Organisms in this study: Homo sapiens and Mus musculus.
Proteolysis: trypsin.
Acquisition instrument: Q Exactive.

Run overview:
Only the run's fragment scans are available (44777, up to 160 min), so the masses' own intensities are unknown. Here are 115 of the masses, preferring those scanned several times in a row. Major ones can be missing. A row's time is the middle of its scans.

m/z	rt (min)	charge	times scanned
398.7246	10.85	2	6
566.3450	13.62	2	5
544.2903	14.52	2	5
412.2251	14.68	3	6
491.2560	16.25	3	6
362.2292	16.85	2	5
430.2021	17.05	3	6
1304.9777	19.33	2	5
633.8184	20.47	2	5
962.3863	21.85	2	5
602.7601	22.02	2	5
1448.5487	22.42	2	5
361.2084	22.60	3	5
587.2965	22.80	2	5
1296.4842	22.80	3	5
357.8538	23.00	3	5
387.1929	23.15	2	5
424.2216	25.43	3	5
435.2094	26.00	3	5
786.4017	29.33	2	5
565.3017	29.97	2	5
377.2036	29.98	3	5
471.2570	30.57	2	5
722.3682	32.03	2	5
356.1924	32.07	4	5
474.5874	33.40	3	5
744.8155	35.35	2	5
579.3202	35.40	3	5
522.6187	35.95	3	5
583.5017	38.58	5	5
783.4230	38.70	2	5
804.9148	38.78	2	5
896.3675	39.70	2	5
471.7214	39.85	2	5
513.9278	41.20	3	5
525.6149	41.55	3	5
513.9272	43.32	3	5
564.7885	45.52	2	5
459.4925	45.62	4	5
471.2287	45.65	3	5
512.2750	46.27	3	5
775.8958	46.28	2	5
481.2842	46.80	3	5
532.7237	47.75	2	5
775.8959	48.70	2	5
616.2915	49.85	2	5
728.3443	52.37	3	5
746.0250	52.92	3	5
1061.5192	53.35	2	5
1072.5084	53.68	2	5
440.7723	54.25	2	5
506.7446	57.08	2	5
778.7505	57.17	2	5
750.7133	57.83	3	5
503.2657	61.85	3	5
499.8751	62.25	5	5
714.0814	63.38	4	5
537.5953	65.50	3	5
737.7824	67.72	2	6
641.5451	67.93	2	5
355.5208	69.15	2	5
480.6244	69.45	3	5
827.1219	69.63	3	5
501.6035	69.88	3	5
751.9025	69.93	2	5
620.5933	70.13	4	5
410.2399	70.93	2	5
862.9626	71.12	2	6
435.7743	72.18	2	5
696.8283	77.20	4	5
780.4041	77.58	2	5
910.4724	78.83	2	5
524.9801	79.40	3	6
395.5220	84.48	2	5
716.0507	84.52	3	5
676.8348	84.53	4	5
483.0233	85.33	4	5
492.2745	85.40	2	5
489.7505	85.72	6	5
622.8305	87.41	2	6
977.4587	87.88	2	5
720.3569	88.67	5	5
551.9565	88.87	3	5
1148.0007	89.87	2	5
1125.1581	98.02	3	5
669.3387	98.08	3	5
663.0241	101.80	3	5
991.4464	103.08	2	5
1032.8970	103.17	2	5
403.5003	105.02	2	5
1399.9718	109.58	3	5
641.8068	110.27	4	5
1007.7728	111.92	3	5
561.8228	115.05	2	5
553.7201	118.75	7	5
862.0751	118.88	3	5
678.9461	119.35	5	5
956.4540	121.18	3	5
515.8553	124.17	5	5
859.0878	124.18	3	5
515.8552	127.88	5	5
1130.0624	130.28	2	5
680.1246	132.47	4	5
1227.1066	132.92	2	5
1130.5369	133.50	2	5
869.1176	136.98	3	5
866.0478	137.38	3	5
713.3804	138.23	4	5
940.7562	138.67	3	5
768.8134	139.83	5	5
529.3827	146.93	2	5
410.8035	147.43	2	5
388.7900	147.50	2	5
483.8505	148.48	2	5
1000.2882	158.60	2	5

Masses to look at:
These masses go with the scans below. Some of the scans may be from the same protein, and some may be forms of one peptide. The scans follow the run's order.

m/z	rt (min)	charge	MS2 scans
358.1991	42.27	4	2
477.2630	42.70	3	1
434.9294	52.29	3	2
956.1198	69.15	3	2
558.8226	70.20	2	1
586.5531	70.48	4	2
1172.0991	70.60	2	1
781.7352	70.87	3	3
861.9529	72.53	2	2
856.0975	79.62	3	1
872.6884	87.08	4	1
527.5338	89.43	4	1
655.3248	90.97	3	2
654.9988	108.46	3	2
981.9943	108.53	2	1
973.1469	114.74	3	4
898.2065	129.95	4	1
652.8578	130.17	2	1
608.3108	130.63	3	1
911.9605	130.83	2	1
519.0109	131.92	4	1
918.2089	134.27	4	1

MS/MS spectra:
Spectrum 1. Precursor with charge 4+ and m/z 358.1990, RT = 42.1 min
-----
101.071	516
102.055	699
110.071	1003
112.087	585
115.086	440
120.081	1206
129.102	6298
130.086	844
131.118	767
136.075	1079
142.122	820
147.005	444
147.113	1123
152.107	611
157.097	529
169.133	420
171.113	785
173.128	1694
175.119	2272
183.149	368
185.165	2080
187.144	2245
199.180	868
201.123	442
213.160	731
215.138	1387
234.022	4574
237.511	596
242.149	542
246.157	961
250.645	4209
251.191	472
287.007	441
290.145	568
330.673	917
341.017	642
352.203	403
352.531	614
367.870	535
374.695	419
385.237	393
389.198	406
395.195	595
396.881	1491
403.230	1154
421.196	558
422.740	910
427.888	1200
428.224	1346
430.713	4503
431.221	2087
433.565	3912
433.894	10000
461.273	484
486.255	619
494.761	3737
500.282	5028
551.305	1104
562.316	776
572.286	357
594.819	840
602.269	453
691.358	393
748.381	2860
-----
Best match: LQSLKAEREEAR
How sure: firm, 99%
Next best: n/a
From: Sperm-associated antigen 5 (SPAG5, Q96R06, Homo sapiens)
What each peak is: {"y7^2": 430.713, "y8^2": 494.761, "y1": 175.119, "y10^3": 396.881, "y9^2": 551.305, "y2": 246.157, "y5^2": 330.673, "y10^2": 594.819, "Imm-E": 102.055, "b9^3": 352.531, "y6^2": 395.195, "Imm-R-17": 112.087, "b2": 242.149, "y9^3": 367.870, "Imm-Q": 101.071}
Further peaks fit a co-eluting peptide: VLLGETGKEK/3 at m/z 358.54, with y1 147.113, b2 213.160, y4 461.273, y5 562.316, y6 691.358, y7 748.381

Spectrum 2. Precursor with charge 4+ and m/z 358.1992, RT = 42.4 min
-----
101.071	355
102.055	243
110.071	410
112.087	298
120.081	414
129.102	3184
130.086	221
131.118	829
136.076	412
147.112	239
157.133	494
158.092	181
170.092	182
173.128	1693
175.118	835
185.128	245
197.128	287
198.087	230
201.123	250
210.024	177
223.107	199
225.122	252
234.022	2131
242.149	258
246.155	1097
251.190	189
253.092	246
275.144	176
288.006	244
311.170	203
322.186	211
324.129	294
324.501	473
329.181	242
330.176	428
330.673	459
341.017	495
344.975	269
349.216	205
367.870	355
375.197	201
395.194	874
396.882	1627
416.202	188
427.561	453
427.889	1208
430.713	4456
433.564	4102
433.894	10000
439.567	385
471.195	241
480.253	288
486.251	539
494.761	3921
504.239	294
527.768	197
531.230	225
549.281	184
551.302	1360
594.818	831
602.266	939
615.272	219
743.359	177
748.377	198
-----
Same precursor as scan 1 and at about the same time. The peaks in common include scan 1's y5^2, y6^2, y7^2, y8^2, y9^2, y9^3, y10^2 and y10^3.
Best match: LQSLKAEREEAR
How sure: firm, 99%
Next best: n/a
From: Sperm-associated antigen 5 (SPAG5, Q96R06, Homo sapiens)
What each peak is: {"y7^2": 430.713, "y8^2": 494.761, "y10^3": 396.882, "y9^2": 551.302, "y2": 246.155, "y6^2": 395.194, "y1": 175.118, "y10^2": 594.818, "y8-17^2": 486.251, "y5^2": 330.673, "y8^3": 330.176, "y11^3": 439.567, "y9^3": 367.870, "Imm-Q": 101.071, "Imm-R-17": 112.087, "y4": 504.239, "b2": 242.149, "b2-17": 225.122, "Imm-E": 102.055, "b3": 329.181, "b3-18": 311.170, "y3": 375.197, "y1-17": 158.092}

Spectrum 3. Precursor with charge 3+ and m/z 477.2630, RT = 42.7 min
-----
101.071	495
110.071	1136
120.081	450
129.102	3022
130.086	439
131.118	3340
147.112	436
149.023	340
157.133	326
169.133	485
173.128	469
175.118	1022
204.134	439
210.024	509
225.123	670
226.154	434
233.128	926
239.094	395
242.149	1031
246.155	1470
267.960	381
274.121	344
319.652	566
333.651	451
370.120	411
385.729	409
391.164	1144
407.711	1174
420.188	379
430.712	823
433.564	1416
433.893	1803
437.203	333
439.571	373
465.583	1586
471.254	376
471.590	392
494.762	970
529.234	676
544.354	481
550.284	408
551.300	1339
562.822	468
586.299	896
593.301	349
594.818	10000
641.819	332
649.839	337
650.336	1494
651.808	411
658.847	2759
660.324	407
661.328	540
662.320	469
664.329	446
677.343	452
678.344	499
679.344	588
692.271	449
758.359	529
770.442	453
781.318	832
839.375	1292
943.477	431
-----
Same neutral mass as scan 1, in a different charge state. Shared peaks include scan 1's b2, y1, y2, y7^2, y8^2, y9^2 and y10^2.
Best match: LQSLKAEREEAR
How sure: firm, 99%
Next best: n/a
From: Sperm-associated antigen 5 (SPAG5, Q96R06, Homo sapiens)
What each peak is: {"y10^2": 594.818, "y11^2": 658.847, "y11-17^2": 650.336, "y2": 246.155, "y9^2": 551.300, "b2": 242.149, "y1": 175.118, "y8^2": 494.762, "y10-17^2": 586.299, "y7^2": 430.712, "b2-17": 225.123, "Imm-Q": 101.071, "b7": 770.442, "prec-17^3": 471.590, "prec-18^3": 471.254, "y11^3": 439.571, "y11-18^2": 649.839}

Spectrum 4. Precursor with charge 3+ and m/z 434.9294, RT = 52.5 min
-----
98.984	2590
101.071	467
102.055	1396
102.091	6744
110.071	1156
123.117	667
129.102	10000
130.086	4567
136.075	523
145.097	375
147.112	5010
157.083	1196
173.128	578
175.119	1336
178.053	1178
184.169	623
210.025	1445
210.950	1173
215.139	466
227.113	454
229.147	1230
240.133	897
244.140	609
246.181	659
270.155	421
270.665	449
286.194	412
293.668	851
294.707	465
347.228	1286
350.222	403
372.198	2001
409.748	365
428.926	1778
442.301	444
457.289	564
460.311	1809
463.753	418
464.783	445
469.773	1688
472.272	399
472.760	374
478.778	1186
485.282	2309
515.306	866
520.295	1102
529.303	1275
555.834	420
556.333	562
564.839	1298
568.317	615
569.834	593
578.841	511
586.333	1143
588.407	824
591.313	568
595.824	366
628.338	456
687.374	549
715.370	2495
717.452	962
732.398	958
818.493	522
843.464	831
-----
Best match: SRQLTEKLTVK
How sure: firm, 99%
Next best: n/a
From: Sperm-associated antigen 5 (SPAG5, Q96R06, Homo sapiens)
What each peak is: {"y1-18": 129.102, "y1": 147.112, "y1-17": 130.086, "b6": 715.370, "b4": 485.282, "b3": 372.198, "y4": 460.311, "prec-18^3": 428.926, "b8-18^2": 469.773, "Imm-E": 102.055, "y3": 347.228, "b9^2": 529.303, "b8^2": 478.778, "b5": 586.333, "b9-18^2": 520.295, "y6": 717.452, "b5^2": 293.668, "b7": 843.464, "y5": 588.407, "y2": 246.181, "b5-18": 568.317, "b2": 244.140, "b10-18^2": 569.834, "y8-18^2": 457.289, "a6": 687.374, "y7": 818.493, "b10^2": 578.841, "Imm-Q": 101.071, "int LT": 215.139, "y5^2": 294.707, "b2-17": 227.113, "y4-18": 442.301, "y5-17^2": 286.194, "y6-18^2": 350.222, "y7^2": 409.748}

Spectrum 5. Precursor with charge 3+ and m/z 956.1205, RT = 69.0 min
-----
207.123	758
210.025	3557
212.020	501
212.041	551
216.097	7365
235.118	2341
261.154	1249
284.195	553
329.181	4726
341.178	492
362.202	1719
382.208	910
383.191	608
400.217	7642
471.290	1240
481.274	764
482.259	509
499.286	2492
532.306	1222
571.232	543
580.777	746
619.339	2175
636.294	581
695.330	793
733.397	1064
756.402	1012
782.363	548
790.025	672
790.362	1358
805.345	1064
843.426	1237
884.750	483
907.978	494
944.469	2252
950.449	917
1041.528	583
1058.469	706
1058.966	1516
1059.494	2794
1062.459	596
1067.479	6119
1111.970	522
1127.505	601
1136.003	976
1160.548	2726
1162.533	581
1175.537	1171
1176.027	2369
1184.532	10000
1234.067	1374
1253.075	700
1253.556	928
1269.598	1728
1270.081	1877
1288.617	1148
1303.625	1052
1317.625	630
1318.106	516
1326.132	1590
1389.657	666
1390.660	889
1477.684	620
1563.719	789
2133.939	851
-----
Best match: SQLAVPHPETQDSSTQTDTSHSGITNK
How sure: firm, 99%
Next best: n/a
From: Sperm-associated antigen 5 (SPAG5, Q96R06, Homo sapiens)
What each peak is: {"y22^2": 1184.532, "b4": 400.217, "b2": 216.097, "y20^2": 1067.479, "b3": 329.181, "y10": 1059.494, "y11": 1160.548, "b5": 499.286, "y22-17^2": 1176.027, "int PH": 235.118, "y9": 944.469, "y6": 619.339, "y24^2": 1269.598, "y3": 362.202, "y25^2": 1326.132, "y20-17^2": 1058.966, "y23^2": 1234.067, "y2": 261.154, "a5": 471.290, "y8": 843.426, "y5": 532.306, "y22-18^2": 1175.537, "y12": 1288.617, "b7": 733.397, "b12": 1303.625, "y7": 756.402, "y21^2": 1136.003, "prec-17^3": 950.449, "b4-18": 382.208, "b13": 1390.660, "y20": 2133.939, "y13^2": 695.330, "y15": 1563.719, "b5-18": 481.274, "int PH-28": 207.123, "y11^2": 580.777, "y20-18^2": 1058.469, "b24^2": 1253.075, "y13": 1389.657, "y25-17^2": 1317.625, "b14": 1477.684, "b4-17": 383.191, "y21-17^2": 1127.505, "y12-17^2": 636.294, "int LAV": 284.195, "y15^2": 782.363, "int PETQD": 571.232, "b5-17": 482.259}

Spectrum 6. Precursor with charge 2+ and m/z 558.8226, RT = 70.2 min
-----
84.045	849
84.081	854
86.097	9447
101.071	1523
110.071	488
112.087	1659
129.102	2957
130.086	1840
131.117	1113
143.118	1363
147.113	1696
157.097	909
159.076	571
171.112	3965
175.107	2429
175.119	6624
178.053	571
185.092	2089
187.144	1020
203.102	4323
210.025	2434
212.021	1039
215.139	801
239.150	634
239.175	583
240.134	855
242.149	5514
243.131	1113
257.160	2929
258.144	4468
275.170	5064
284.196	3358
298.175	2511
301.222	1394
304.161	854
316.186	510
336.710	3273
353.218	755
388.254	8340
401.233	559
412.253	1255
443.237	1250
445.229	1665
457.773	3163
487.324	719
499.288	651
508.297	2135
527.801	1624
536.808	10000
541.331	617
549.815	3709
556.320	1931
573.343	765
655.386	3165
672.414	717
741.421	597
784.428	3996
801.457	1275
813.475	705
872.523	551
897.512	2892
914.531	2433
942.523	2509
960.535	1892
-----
Best match: TTLEVLRER
How sure: firm, 99%
Next best: n/a
From: Sperm-associated antigen 5 (SPAG5, Q96R06, Homo sapiens)
What each peak is: {"Imm-L/I": 86.097, "y1": 175.119, "b2": 203.102, "y6-17": 784.428, "prec-18^2": 549.815, "y5^2": 336.710, "y5-17": 655.386, "y7^2": 457.773, "y7-17": 897.512, "b3-18": 298.175, "b8": 942.523, "y7": 914.531, "a2": 175.107, "y8^2": 508.297, "b2-18": 185.092, "y4-17": 556.320, "b4": 445.229, "Imm-R-17": 112.087, "y6": 801.457, "y3-17": 443.237, "int LE": 243.131, "int TL-28": 187.144, "y2": 304.161, "Imm-E-18": 84.045, "int TL": 215.139, "y4": 573.343, "y5": 672.414, "b7": 813.475, "y8-18^2": 499.288, "y6^2": 401.233, "b3": 316.186}

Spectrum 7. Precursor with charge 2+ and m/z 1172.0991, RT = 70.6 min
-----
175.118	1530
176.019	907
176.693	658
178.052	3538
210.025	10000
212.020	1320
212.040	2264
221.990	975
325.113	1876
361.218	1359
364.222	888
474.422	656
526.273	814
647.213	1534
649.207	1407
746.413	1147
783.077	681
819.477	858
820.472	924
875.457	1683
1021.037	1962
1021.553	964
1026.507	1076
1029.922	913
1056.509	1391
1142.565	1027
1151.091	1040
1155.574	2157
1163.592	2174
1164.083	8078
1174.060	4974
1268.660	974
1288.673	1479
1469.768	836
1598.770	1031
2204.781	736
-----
Best match: SQQALQERDVAIEEKQEVSR
How sure: good, 90%
Next best: n/a
From: Sperm-associated antigen 5 (SPAG5, Q96R06, Homo sapiens)
What each peak is: {"prec-17^2": 1163.592, "b10": 1155.574, "y7": 875.457, "y1": 175.118, "b9": 1056.509, "y3": 361.218, "y6": 746.413}

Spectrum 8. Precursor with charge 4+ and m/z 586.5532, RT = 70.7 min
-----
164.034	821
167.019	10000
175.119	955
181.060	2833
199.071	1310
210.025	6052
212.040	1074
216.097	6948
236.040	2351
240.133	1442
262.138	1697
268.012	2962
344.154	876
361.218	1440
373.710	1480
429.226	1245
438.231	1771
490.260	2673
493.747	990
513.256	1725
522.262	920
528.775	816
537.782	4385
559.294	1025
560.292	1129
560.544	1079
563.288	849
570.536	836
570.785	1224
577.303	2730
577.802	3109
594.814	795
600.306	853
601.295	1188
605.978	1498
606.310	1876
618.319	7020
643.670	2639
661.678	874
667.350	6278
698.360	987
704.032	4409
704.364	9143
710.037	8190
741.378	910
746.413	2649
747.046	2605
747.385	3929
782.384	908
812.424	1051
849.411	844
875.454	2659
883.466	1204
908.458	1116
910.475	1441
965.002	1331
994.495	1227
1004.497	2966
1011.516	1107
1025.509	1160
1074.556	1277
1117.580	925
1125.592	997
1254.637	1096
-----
Same neutral mass as scan 7, at another charge and at about the same time. The peaks in common include scan 7's y1, y3, y6 and y7.
Best match: SQQALQERDVAIEEKQEVSR
How sure: firm, 99%
Next best: n/a
From: Sperm-associated antigen 5 (SPAG5, Q96R06, Homo sapiens)
What each peak is: {"y18^3": 710.037, "y5": 618.319, "b2": 216.097, "y17^3": 667.350, "y8": 1004.497, "y4": 490.260, "y7": 875.454, "y6": 746.413, "y16^3": 643.670, "y15^3 isotope": 606.310, "y7^2": 438.231, "y15^3": 605.978, "y6^2": 373.710, "y3": 361.218, "y16^2": 965.002, "b2-17": 199.071, "y7-18^2": 429.226, "y5-17": 601.295, "y15^2": 908.458, "y9^2": 559.294, "y8-18^2": 493.747, "y1": 175.119, "y9": 1117.580, "b3": 344.154, "y5-18": 600.306, "y14^3": 563.288, "y10^2": 594.814}

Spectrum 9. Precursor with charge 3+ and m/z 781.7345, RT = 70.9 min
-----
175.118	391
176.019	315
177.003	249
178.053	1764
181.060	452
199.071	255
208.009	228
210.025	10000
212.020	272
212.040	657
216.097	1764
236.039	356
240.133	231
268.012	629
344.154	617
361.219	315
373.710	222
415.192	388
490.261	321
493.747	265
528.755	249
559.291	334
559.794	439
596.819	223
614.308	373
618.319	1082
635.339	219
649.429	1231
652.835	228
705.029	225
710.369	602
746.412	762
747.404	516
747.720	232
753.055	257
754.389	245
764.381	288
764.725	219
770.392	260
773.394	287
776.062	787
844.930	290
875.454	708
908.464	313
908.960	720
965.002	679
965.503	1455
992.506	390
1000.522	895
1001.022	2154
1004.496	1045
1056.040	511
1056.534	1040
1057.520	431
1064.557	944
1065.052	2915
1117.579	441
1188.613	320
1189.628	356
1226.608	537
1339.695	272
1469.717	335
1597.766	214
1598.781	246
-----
The same neutral mass as scan 7, in a different charge state and at about the same time. The peaks in common include scan 7's y1, y3, y6 and y7.
Best match: SQQALQERDVAIEEKQEVSR
How sure: firm, 99%
Next best: n/a
From: Sperm-associated antigen 5 (SPAG5, Q96R06, Homo sapiens)
What each peak is: {"b2": 216.097, "y16^2 isotope": 965.503, "y5": 618.319, "y8": 1004.496, "y18-17^2 isotope": 1056.534, "y18^2": 1064.557, "y17^2": 1000.522, "prec-17^3": 776.062, "y6": 746.412, "y7": 875.454, "y16^2": 965.002, "b3": 344.154, "b11": 1226.608, "y18-17^2": 1056.040, "y9": 1117.579, "y9^2 isotope": 559.794, "y1": 175.118, "b4": 415.192, "y9^2": 559.291, "y4": 490.261, "y10": 1188.613, "y3": 361.219, "y15^2": 908.464, "b12": 1339.695, "y8-18^2": 493.747, "b2-17": 199.071, "b9^2": 528.755, "b14 isotope": 1598.781, "y6^2": 373.710, "y11-18^2": 635.339, "b14": 1597.766}

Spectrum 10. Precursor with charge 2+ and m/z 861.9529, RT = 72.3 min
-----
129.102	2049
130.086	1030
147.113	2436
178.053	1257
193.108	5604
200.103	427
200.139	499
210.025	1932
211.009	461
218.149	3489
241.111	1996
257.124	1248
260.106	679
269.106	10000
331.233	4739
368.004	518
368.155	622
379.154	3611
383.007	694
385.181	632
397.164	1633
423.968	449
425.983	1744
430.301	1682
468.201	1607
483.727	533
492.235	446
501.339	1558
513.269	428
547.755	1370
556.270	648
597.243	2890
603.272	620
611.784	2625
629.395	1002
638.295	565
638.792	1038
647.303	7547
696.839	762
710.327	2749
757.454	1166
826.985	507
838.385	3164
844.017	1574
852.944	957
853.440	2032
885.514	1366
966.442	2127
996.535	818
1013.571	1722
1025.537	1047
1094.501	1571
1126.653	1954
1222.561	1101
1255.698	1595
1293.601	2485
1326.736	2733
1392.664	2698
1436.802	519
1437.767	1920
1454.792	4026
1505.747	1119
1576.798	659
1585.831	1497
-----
Best match: HMQAELQQQQAVLAK
How sure: firm, 99%
Next best: n/a
From: Sperm-associated antigen 5 (SPAG5, Q96R06, Homo sapiens)
What each peak is: {"b2": 269.106, "b11^2": 647.303, "y3": 331.233, "y13": 1454.792, "b3-18": 379.154, "y2": 218.149, "b7": 838.385, "b5": 597.243, "b6": 710.327, "y12": 1326.736, "b12": 1392.664, "b10^2": 611.784, "b11": 1293.601, "y1": 147.113, "b8": 966.442, "y1-18": 129.102, "prec-17^2": 853.440, "a2": 241.111, "y10": 1126.653, "y13-17": 1437.767, "y9": 1013.571, "y4": 430.301, "b3": 397.164, "b4": 468.201, "y11": 1255.698, "b9": 1094.501, "y5": 501.339, "y14": 1585.831, "b9^2": 547.755, "y8": 885.514, "int QQ": 257.124, "y7": 757.454, "b13": 1505.747, "b10": 1222.561, "b11-17^2": 638.792, "y1-17": 130.086, "y6": 629.395, "prec-18^2": 852.944, "y9-17": 996.535, "b12^2": 696.839, "int MQ": 260.106, "b14": 1576.798, "int QQQ": 385.181, "b10-17^2": 603.272, "b11-18^2": 638.295, "b8^2": 483.727, "y2-18": 200.139, "int QA": 200.103}

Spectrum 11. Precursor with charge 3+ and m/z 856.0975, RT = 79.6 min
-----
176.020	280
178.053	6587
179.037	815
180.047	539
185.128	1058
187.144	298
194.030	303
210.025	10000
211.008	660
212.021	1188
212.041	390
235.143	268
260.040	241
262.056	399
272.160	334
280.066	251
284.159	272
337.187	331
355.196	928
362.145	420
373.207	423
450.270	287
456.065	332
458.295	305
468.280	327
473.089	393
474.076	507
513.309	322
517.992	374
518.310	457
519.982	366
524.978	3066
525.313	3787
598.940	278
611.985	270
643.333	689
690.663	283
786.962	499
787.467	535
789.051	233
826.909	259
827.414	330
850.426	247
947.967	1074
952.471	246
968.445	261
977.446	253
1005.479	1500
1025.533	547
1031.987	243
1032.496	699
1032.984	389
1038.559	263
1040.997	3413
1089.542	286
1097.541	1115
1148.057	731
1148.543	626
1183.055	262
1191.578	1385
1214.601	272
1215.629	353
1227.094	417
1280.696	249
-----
Best match: LASTIADNQEQDLEKTRQYSQK
How sure: good, 90%
Next best: n/a
From: Sperm-associated antigen 5 (SPAG5, Q96R06, Homo sapiens)
What each peak is: {"y17^2": 1040.997, "y16^2": 1005.479, "y20^2": 1191.578, "y18^2": 1097.541, "y15^2": 947.967, "b2": 185.128, "b4-18": 355.196, "y19^2": 1148.057, "y17-17^2": 1032.496, "b4": 373.207, "y21^2": 1227.094, "b3": 272.160, "y13^2 isotope": 827.414, "b5-18": 468.280, "y8": 1038.559, "y20-17^2": 1183.055, "y13^2": 826.909, "y10": 1280.696, "prec-17^3": 850.426, "y17-18^2": 1031.987}

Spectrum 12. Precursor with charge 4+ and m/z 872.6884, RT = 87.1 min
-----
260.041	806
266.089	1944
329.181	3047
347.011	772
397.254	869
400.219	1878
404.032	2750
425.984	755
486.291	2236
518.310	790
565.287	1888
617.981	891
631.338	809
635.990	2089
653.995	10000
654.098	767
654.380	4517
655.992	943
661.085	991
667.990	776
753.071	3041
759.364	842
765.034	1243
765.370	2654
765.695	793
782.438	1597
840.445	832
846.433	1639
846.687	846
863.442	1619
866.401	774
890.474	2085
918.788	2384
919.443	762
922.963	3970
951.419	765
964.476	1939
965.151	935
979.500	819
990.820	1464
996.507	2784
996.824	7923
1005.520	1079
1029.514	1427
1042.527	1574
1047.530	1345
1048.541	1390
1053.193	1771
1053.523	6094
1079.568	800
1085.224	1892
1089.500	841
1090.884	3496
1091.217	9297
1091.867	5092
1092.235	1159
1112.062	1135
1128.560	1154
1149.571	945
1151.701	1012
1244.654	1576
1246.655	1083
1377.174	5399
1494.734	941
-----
Best match: SQLAVPHPETQDSSTQTDTSHSGITNKLQHLK picked at isotope +2
How sure: good, 90%
Next best: n/a
From: Sperm-associated antigen 5 (SPAG5, Q96R06, Homo sapiens)
What each peak is: {"y30^3 isotope": 1091.217, "y29^3 isotope": 1053.523, "y25^2": 1377.174, "y30^3": 1090.884, "b3": 329.181, "y18-17^2": 996.507, "y16^2": 890.474, "b4": 400.219, "y29^3": 1053.193, "y14^2": 782.438, "b10-18": 1042.527, "y28^3": 1029.514, "y19^2": 1048.541, "y10": 1151.701, "y21^2": 1149.571, "y3": 397.254}

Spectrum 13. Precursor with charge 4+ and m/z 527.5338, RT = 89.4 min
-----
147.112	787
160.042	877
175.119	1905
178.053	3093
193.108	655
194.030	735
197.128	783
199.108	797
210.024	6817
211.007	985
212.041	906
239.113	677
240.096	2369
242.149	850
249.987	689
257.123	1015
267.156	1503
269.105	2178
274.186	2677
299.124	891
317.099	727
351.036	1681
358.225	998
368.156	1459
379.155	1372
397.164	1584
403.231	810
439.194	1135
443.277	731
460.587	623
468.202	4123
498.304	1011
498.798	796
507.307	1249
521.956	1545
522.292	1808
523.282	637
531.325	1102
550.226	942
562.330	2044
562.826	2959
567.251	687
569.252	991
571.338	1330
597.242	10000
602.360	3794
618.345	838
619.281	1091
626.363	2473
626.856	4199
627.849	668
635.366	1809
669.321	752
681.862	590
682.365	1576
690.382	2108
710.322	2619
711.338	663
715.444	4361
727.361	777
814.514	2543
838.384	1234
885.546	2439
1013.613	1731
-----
Compared with scan 10, the neutral mass is about 384.21 Da heavier. Shared peaks include scan 10's b2, b3, b4, b5, b6 and b7. Moved by the same mass: that scan's y1 to 531.325 (y4 here), y2 to 602.360 (y5 here), y3 to 715.444 (y6 here), y4 to 814.514 (y7 here), y5 to 885.546 (y8 here).
Best match: HMQAELQQQQAVLAKEVR
How sure: firm, 99%
Next best: n/a
From: Sperm-associated antigen 5 (SPAG5, Q96R06, Homo sapiens)
What each peak is: {"b5": 597.242, "y6": 715.444, "y11-17^2": 626.856, "b4": 468.202, "y5": 602.360, "y10-17^2": 562.826, "y2": 274.186, "b6": 710.322, "y7": 814.514, "y11-18^2": 626.363, "y8": 885.546, "b2": 269.105, "y12-18^2": 690.382, "y10-18^2": 562.330, "y1": 175.119, "y11^2": 635.366, "y9": 1013.613, "b3": 397.164, "b3-18": 379.155, "y10^2": 571.338, "y9^2": 507.307, "b7": 838.384, "y4": 531.325, "int QQ": 257.123, "y9-18^2": 498.304, "y6^2": 358.225, "a5": 569.252, "b5^2": 299.124, "int LQ": 242.149, "y3": 403.231, "y9-17^2": 498.798, "y8^2": 443.277, "prec-17^4": 523.282}

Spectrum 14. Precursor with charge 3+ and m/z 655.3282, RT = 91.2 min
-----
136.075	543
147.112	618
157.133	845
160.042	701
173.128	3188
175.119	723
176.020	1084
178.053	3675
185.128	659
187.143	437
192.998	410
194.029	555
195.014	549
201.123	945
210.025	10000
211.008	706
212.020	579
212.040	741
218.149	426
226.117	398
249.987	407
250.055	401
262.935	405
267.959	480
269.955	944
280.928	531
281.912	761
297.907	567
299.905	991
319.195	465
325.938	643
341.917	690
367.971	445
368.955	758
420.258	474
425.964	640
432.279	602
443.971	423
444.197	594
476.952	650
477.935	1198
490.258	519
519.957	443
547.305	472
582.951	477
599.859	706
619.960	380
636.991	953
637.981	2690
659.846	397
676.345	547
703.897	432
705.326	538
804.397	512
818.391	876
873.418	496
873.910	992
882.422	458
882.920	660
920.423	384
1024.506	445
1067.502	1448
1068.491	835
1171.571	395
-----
Best match: SLQC(cam)ENLKDTVEN(deam)LTAK
How sure: firm, 98%
Next best: n/a
From: Sperm-associated antigen 5 (SPAG5, Q96R06, Homo sapiens)
What each peak is: {"a2": 173.128, "b15^2": 873.910, "b2": 201.123, "y14^2": 818.391, "y15^2 isotope": 882.920, "y1": 147.112, "y4": 432.279, "y6": 676.345, "y15-18^2": 873.418, "y5": 547.305, "y3": 319.195, "y15^2": 882.422, "y2": 218.149}

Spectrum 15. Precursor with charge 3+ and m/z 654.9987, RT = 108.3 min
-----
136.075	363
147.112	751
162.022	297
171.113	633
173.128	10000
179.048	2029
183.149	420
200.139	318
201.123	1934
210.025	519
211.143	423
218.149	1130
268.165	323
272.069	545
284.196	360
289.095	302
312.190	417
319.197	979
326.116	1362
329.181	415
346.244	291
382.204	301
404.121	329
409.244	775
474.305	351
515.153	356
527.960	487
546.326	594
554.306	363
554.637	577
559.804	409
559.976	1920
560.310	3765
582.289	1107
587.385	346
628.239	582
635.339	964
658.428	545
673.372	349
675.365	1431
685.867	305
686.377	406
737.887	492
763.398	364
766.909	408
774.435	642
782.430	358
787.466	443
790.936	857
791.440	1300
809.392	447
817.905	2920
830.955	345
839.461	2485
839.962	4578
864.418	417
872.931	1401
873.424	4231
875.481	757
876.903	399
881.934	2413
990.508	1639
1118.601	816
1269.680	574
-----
Relative to scan 14, this peptide measures about 0.99 Da lighter. The peaks in common include scan 14's b2, y1, y2 and y3. Moved by the same mass, divided by the ion's charge: scan 14's b15^2 to 873.424, y5 to 546.326, y6 to 675.365, y14^2 to 817.905, y15^2 to 881.934.
Best match: SLQC(cam)ENLKDTVENLTAK
How sure: firm, 99%
Next best: n/a
From: Sperm-associated antigen 5 (SPAG5, Q96R06, Homo sapiens)
What each peak is: {"a2": 173.128, "b15^2": 873.424, "y14^2": 817.905, "y15^2": 881.934, "b2": 201.123, "y9": 990.508, "y6": 675.365, "y15-18^2": 872.931, "y2": 218.149, "y3": 319.197, "y10": 1118.601, "y8": 875.481, "y1": 147.112, "y7": 774.435, "y5": 546.326, "y13^2": 737.887, "y14-17^2": 809.392, "b15-18^2": 864.418, "b3": 329.181, "y10^2": 559.804, "y12^2": 673.372, "int C(cam)EN": 404.121, "y2-18": 200.139, "int QC(cam)": 289.095}
Further peaks fit a co-eluting peptide: LGLPPLTPEQQEALQKAK/3 at m/z 654.37, with b2 171.113, b3 284.196, y3 346.244, y4 474.305, y5 587.385, y6 658.428, y7 787.466, y11 1269.680

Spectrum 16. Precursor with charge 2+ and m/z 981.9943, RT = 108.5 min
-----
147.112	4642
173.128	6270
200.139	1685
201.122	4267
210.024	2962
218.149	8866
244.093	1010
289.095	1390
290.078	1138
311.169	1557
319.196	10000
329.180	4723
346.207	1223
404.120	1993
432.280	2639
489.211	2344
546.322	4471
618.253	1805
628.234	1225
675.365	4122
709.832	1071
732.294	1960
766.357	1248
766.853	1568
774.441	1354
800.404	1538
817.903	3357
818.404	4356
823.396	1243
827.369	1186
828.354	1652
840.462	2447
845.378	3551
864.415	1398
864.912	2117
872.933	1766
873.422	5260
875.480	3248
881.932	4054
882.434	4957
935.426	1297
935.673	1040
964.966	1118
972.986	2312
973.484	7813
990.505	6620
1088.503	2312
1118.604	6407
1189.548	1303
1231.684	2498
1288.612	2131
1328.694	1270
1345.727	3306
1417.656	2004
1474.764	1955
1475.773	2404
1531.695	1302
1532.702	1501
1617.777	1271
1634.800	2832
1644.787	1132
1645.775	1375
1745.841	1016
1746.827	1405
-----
Same neutral mass as scan 15, at another charge and at about the same time. Recurring here: that scan's y3, y5, y6, y8, y9, y10, y14^2 and y15^2.
Best match: SLQC(cam)ENLKDTVENLTAK
How sure: firm, 99%
Next best: n/a
From: Sperm-associated antigen 5 (SPAG5, Q96R06, Homo sapiens)
What each peak is: {"y3": 319.196, "y2": 218.149, "y9": 990.505, "y10": 1118.604, "a2": 173.128, "b15^2": 873.422, "y15^2 isotope": 882.434, "b3": 329.180, "y1": 147.112, "y5": 546.322, "y14^2 isotope": 818.404, "b2": 201.122, "y6": 675.365, "y15^2": 881.932, "b7": 845.378, "y14^2": 817.903, "y12": 1345.727, "y8": 875.480, "y14": 1634.800, "y4": 432.280, "y11": 1231.684, "y13 isotope": 1475.773, "b4": 489.211, "prec-18^2": 972.986, "b9": 1088.503, "b11": 1288.612, "b15-17^2": 864.912, "b12": 1417.656, "int C(cam)EN": 404.120, "b6": 732.294, "y13": 1474.764, "b5": 618.253, "y15-18^2": 872.933, "y2-18": 200.139, "b7-17": 828.354, "b13^2 isotope": 766.853, "b3-18": 311.169, "b13 isotope": 1532.702, "b15-18^2": 864.415, "int QC(cam)": 289.095, "b10": 1189.548, "b13": 1531.695, "y14-17": 1617.777, "y12-17": 1328.694, "b13^2": 766.357, "b7-18": 827.369, "int C(cam)E": 290.078, "b14": 1644.787, "b15": 1745.841, "int EN": 244.093}

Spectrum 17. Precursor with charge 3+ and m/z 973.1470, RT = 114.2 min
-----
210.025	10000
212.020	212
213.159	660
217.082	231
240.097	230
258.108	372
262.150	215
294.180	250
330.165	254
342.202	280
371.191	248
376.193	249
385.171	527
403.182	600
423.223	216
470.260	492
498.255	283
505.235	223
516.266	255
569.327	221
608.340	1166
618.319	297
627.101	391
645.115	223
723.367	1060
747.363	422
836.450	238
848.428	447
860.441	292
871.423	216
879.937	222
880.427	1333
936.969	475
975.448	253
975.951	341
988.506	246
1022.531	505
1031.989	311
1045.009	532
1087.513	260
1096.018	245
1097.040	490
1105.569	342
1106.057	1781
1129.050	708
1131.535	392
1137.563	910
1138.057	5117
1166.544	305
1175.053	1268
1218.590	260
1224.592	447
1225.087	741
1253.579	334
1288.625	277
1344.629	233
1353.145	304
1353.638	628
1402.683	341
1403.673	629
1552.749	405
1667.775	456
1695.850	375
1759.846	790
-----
Best match: VLEQVSAQLEEC(cam)KGQTEQLELENSR
How sure: firm, 99%
Next best: n/a
From: Sperm-associated antigen 5 (SPAG5, Q96R06, Homo sapiens)
What each peak is: {"y20^2": 1175.053, "y21^2 isotope": 1225.087, "b2": 213.159, "y12": 1403.673, "y23^2 isotope": 1353.638, "b4": 470.260, "y21^2": 1224.592, "y6": 747.363, "y19^2": 1131.535, "y16^2 isotope": 975.951, "y17^2": 1031.989, "y20-17^2": 1166.544, "y23^2": 1353.145, "y5": 618.319, "y7": 860.441, "b3": 342.202, "y22^2": 1288.625, "y10": 1218.590, "y18-17^2": 1087.513, "y16^2": 975.448, "y3": 376.193, "int LEQ": 371.191, "y8": 988.506, "y18^2": 1096.018, "y23-17^2": 1344.629, "y4": 505.235, "b5": 569.327, "y2": 262.150}

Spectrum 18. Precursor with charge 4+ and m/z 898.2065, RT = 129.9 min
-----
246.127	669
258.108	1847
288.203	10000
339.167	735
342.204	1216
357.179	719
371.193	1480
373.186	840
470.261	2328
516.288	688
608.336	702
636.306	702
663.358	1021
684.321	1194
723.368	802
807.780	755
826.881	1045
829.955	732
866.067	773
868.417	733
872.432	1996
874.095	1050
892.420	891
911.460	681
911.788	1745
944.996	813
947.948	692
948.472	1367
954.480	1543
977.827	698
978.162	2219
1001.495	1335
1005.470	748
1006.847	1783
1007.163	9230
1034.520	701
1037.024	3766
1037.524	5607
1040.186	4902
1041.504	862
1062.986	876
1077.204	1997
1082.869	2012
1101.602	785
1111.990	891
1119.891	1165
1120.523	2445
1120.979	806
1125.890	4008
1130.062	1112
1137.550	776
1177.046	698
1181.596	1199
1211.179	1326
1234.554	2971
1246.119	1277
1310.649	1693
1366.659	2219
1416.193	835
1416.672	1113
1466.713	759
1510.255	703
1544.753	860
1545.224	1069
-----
Best match: VLEQVSAQLEEC(cam)KGQTEQLELEN(deam)SRLATDLR picked at isotope +2
How sure: tentative, 60%
Next best: VLEQVSAQLEEC(cam)KGQTEQ(deam)LELENSRLATDLR picked at isotope +2 (speculative, 20%)
From: Sperm-associated antigen 5 (SPAG5, Q96R06, Homo sapiens), if the peptide is right
What each peak is under the best match: {"y2": 288.203, "y26^3": 1007.163, "y18^2": 1037.524, "y27^3": 1040.186, "y29^3": 1125.890, "b4": 470.261, "y25^3": 978.162, "y28^3": 1082.869, "int EQ": 258.108, "y23^3": 911.788, "y22^2": 1310.649, "y24^3": 954.480, "int LEQ": 371.193, "y21^2": 1246.119, "b3": 342.204, "y20^2": 1181.596, "y22^3": 874.095, "b16-17^2": 892.420, "y16^2": 944.996, "y25^2": 1466.713, "int EQV-18": 339.167, "y14^2": 829.955, "int EQV": 357.179, "y26^2": 1510.255}

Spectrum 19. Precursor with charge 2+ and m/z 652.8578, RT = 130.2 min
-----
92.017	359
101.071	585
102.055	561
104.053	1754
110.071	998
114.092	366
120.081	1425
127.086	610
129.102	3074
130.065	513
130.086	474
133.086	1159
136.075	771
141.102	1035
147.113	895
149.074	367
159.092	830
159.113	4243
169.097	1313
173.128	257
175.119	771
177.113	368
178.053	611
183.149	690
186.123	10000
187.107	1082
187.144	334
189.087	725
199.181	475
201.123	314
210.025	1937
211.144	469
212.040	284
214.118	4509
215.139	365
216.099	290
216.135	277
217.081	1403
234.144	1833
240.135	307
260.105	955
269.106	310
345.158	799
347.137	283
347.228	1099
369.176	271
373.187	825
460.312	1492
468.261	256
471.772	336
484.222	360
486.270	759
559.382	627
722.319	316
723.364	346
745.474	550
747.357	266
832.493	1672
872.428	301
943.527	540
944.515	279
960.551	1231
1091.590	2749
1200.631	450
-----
Best match: NVMQSWVLISK
How sure: firm, 99%
Next best: n/a
From: Sperm-associated antigen 5 (SPAG5, Q96R06, Homo sapiens)
What each peak is: {"a2": 186.123, "b2": 214.118, "y1-18": 129.102, "y9": 1091.590, "y2": 234.144, "Imm-M": 104.053, "y7": 832.493, "y4": 460.312, "y8": 960.551, "y3": 347.228, "int MQ": 260.105, "y1": 147.113, "Imm-W": 159.092, "int SWV": 373.187, "b3": 345.158, "int SWVL": 486.270, "y5": 559.382, "Imm-Q": 101.071, "y8-17": 943.527, "y1-17": 130.086, "y8-18^2": 471.772, "int IS": 201.123, "int QS": 216.099, "int MQS": 347.137, "y2-18": 216.135, "int IS-28": 173.128}

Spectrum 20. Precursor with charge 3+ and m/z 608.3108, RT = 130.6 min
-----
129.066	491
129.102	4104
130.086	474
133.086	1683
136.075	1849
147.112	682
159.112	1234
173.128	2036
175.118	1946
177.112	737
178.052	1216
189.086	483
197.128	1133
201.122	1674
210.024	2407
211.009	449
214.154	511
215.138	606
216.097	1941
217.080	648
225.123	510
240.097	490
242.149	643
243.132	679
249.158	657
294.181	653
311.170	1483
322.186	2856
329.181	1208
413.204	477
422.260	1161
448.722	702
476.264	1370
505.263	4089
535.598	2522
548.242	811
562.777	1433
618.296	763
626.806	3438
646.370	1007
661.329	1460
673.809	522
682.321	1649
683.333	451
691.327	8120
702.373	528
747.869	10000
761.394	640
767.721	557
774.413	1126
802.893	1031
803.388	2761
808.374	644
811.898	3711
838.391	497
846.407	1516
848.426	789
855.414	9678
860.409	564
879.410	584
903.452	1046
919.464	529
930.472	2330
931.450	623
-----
Best match: ISQLEQDLASMREFR
How sure: firm, 99%
Next best: n/a
From: Sperm-associated antigen 5 (SPAG5, Q96R06, Homo sapiens)
What each peak is: {"y12^2": 747.869, "y14^2": 855.414, "y11^2": 691.327, "y8^2": 505.263, "y13^2": 811.898, "y10^2": 626.806, "y2": 322.186, "y13-17^2": 803.388, "a2": 173.128, "y1": 175.118, "int SQ": 216.097, "b2": 201.122, "y11-18^2": 682.321, "y14-18^2": 846.407, "b3-18": 311.170, "y9^2": 562.777, "b3": 329.181, "y13-18^2": 802.893, "y10-17^2": 618.296, "y7^2": 448.722, "int LE": 243.132, "y6-17": 808.374, "int QL": 242.149, "int LE-28": 215.138, "y7-17": 879.410, "int QL-28": 214.154, "int LE-18": 225.123, "y6^2": 413.204}
Further peaks fit a co-eluting peptide: RFDEILEASDGIMVAR/3 at m/z 607.98, with y4 476.264, b4 548.242, y6 646.370, b5 661.329, y7 761.394, b6 774.413, y8 848.426, b7 903.452, y9 919.464

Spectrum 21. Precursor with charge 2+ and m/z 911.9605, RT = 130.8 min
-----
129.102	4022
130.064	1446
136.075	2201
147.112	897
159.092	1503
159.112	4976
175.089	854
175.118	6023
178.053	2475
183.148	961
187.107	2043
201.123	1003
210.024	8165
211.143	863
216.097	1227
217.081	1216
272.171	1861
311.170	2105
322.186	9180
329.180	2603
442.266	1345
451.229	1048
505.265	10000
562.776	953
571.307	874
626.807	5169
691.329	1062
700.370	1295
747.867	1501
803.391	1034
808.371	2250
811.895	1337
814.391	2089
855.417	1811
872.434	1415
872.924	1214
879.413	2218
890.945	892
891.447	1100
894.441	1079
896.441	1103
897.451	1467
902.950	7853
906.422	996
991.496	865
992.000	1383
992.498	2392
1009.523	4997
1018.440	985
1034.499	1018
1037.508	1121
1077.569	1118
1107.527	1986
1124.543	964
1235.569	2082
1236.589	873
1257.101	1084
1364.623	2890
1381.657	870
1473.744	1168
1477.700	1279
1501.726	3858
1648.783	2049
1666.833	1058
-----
Same neutral mass as scan 20, in a different charge state and at about the same time. Recurring here: that scan's y2, y8^2, y9^2, y10^2, y11^2, y12^2, y13^2 and y14^2.
Best match: ISQLEQDLASMREFR
How sure: firm, 99%
Next best: n/a
From: Sperm-associated antigen 5 (SPAG5, Q96R06, Homo sapiens)
What each peak is: {"y8^2": 505.265, "y2": 322.186, "prec-18^2": 902.950, "y1": 175.118, "y10^2": 626.807, "y8": 1009.523, "b13": 1501.726, "y11-17": 1364.623, "b3": 329.180, "y8-17": 992.498, "y6-17": 808.371, "y7-17": 879.413, "b3-18": 311.170, "b7": 814.391, "y10-17": 1235.569, "b14": 1648.783, "y9-17": 1107.527, "y14^2": 855.417, "y12^2": 747.867, "b4": 442.266, "y13^2": 811.895, "y12-17": 1477.700, "int SQ": 216.097, "y7": 896.441, "y11^2": 691.329, "y3": 451.229, "y13-17^2": 803.391, "b2": 201.123, "y9": 1124.543, "y9^2": 562.776, "b5": 571.307, "y11": 1381.657}

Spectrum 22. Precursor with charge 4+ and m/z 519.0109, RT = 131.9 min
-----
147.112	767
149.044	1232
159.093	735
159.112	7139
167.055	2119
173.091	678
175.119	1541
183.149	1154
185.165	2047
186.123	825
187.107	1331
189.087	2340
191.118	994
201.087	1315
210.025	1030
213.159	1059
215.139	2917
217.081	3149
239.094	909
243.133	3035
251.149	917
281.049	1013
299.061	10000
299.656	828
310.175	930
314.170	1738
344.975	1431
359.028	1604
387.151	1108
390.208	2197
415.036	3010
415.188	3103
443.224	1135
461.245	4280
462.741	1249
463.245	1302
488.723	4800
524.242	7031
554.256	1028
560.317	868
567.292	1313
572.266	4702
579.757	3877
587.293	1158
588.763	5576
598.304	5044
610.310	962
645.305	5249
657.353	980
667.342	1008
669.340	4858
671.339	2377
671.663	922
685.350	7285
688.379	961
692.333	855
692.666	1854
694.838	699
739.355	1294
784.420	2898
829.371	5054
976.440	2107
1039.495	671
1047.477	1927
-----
Best match: GKDAAEIVLEAFC(cam)AHASQR
How sure: firm, 99%
Next best: n/a
From: Sperm-associated antigen 5 (SPAG5, Q96R06, Homo sapiens)
What each peak is: {"b7": 685.350, "y9^2": 524.242, "y10^2": 588.763, "y11^2": 645.305, "y7": 829.371, "y5": 598.304, "y6": 669.340, "y8^2": 488.723, "b6": 572.266, "y4": 461.245, "y10-18^2": 579.757, "y7^2": 415.188, "int EI": 243.133, "int EI-28": 215.139, "b8": 784.420, "y3": 390.208, "y8": 976.440, "int IV-28": 185.165, "y9": 1047.477, "int AEI": 314.170, "y1": 175.119, "int AE": 201.087, "b5": 443.224, "int DAAE": 387.151, "int IV": 213.159, "b6-18": 554.256, "b7-18": 667.342, "a7": 657.353, "y5^2": 299.656, "b2": 186.123, "y12^2": 694.838, "int AE-28": 173.091}

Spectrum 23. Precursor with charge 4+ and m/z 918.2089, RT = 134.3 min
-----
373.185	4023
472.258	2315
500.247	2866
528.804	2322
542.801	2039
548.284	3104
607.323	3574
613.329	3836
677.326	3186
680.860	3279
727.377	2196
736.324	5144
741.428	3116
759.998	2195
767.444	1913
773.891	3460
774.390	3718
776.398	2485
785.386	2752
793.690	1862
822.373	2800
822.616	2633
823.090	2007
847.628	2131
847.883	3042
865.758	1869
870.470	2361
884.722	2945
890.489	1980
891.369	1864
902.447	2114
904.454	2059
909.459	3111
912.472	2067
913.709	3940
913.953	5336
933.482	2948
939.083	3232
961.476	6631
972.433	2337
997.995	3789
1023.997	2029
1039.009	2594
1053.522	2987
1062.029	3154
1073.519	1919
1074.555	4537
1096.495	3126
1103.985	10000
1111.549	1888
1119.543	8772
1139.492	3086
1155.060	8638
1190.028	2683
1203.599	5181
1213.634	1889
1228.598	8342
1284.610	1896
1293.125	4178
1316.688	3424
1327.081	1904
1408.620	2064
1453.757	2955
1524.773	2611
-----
Best match: EVRDLKETLEFADQENQVAHLELGQVEC(cam)QLK picked at isotope +1
How sure: firm, 99%
Next best: n/a
From: Sperm-associated antigen 5 (SPAG5, Q96R06, Homo sapiens)
What each peak is: {"y19^2": 1119.543, "y20^2": 1155.060, "y21^2": 1228.598, "y8": 961.476, "prec-17^4 isotope": 913.953, "y10": 1203.599, "y9": 1074.555, "y22^2": 1293.125, "prec-17^4": 913.709, "b5": 613.329, "y17^2": 997.995, "b13^2 isotope": 774.390, "b10^2": 607.323, "b13^2": 773.891, "y11": 1316.688, "b11^2": 680.860, "y5": 677.326, "y18^2": 1062.029, "b6": 741.428, "y4": 548.284, "y18-17^2": 1053.522, "y12": 1453.757, "y16^2": 933.482, "b4": 500.247, "y13": 1524.773, "y6": 776.398, "b7": 870.470, "y12^2": 727.377, "b15^2": 902.447, "y7": 904.454, "b9^2": 542.801, "y22-17^2": 1284.610, "b10": 1213.634, "b22^3": 865.758}

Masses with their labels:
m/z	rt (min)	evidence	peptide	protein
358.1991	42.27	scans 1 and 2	LQSLKAEREEAR	SPAG5
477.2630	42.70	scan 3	LQSLKAEREEAR	SPAG5
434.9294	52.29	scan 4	SRQLTEKLTVK	SPAG5
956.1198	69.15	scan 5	SQLAVPHPETQDSSTQTDTSHSGITNK	SPAG5
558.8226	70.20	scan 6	TTLEVLRER	SPAG5
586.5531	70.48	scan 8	SQQALQERDVAIEEKQEVSR	SPAG5
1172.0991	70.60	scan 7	SQQALQERDVAIEEKQEVSR	SPAG5
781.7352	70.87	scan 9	SQQALQERDVAIEEKQEVSR	SPAG5
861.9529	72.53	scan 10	HMQAELQQQQAVLAK	SPAG5
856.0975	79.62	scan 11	LASTIADNQEQDLEKTRQYSQK	SPAG5
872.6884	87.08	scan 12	SQLAVPHPETQDSSTQTDTSHSGITNKLQHLK picked at isotope +2	SPAG5
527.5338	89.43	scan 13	HMQAELQQQQAVLAKEVR	SPAG5
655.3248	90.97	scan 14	SLQC(cam)ENLKDTVEN(deam)LTAK	SPAG5
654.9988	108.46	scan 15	SLQC(cam)ENLKDTVENLTAK	SPAG5
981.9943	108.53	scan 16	SLQC(cam)ENLKDTVENLTAK	SPAG5
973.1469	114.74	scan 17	VLEQVSAQLEEC(cam)KGQTEQLELENSR	SPAG5
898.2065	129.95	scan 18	VLEQVSAQLEEC(cam)KGQTEQLELEN(deam)SRLATDLR picked at isotope +2 (uncertain)	SPAG5, if the peptide is right
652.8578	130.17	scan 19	NVMQSWVLISK	SPAG5
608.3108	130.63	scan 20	ISQLEQDLASMREFR	SPAG5
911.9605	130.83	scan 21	ISQLEQDLASMREFR	SPAG5
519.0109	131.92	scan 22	GKDAAEIVLEAFC(cam)AHASQR	SPAG5
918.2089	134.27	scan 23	EVRDLKETLEFADQENQVAHLELGQVEC(cam)QLK picked at isotope +1	SPAG5

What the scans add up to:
- Scans 1, 2, 3, 4, 5, 6, 7, 8, 9, 10, 11, 12, 13, 14, 15, 16, 17, 19, 20, 21, 22 and 23: 15 peptides of Sperm-associated antigen 5 (SPAG5, Q96R06, Homo sapiens). These scans cover residues 457-488, 502-512, 557-568, 577-610, 662-717 and 780-873 of its 1193 residues. Scan 18 may belong here too.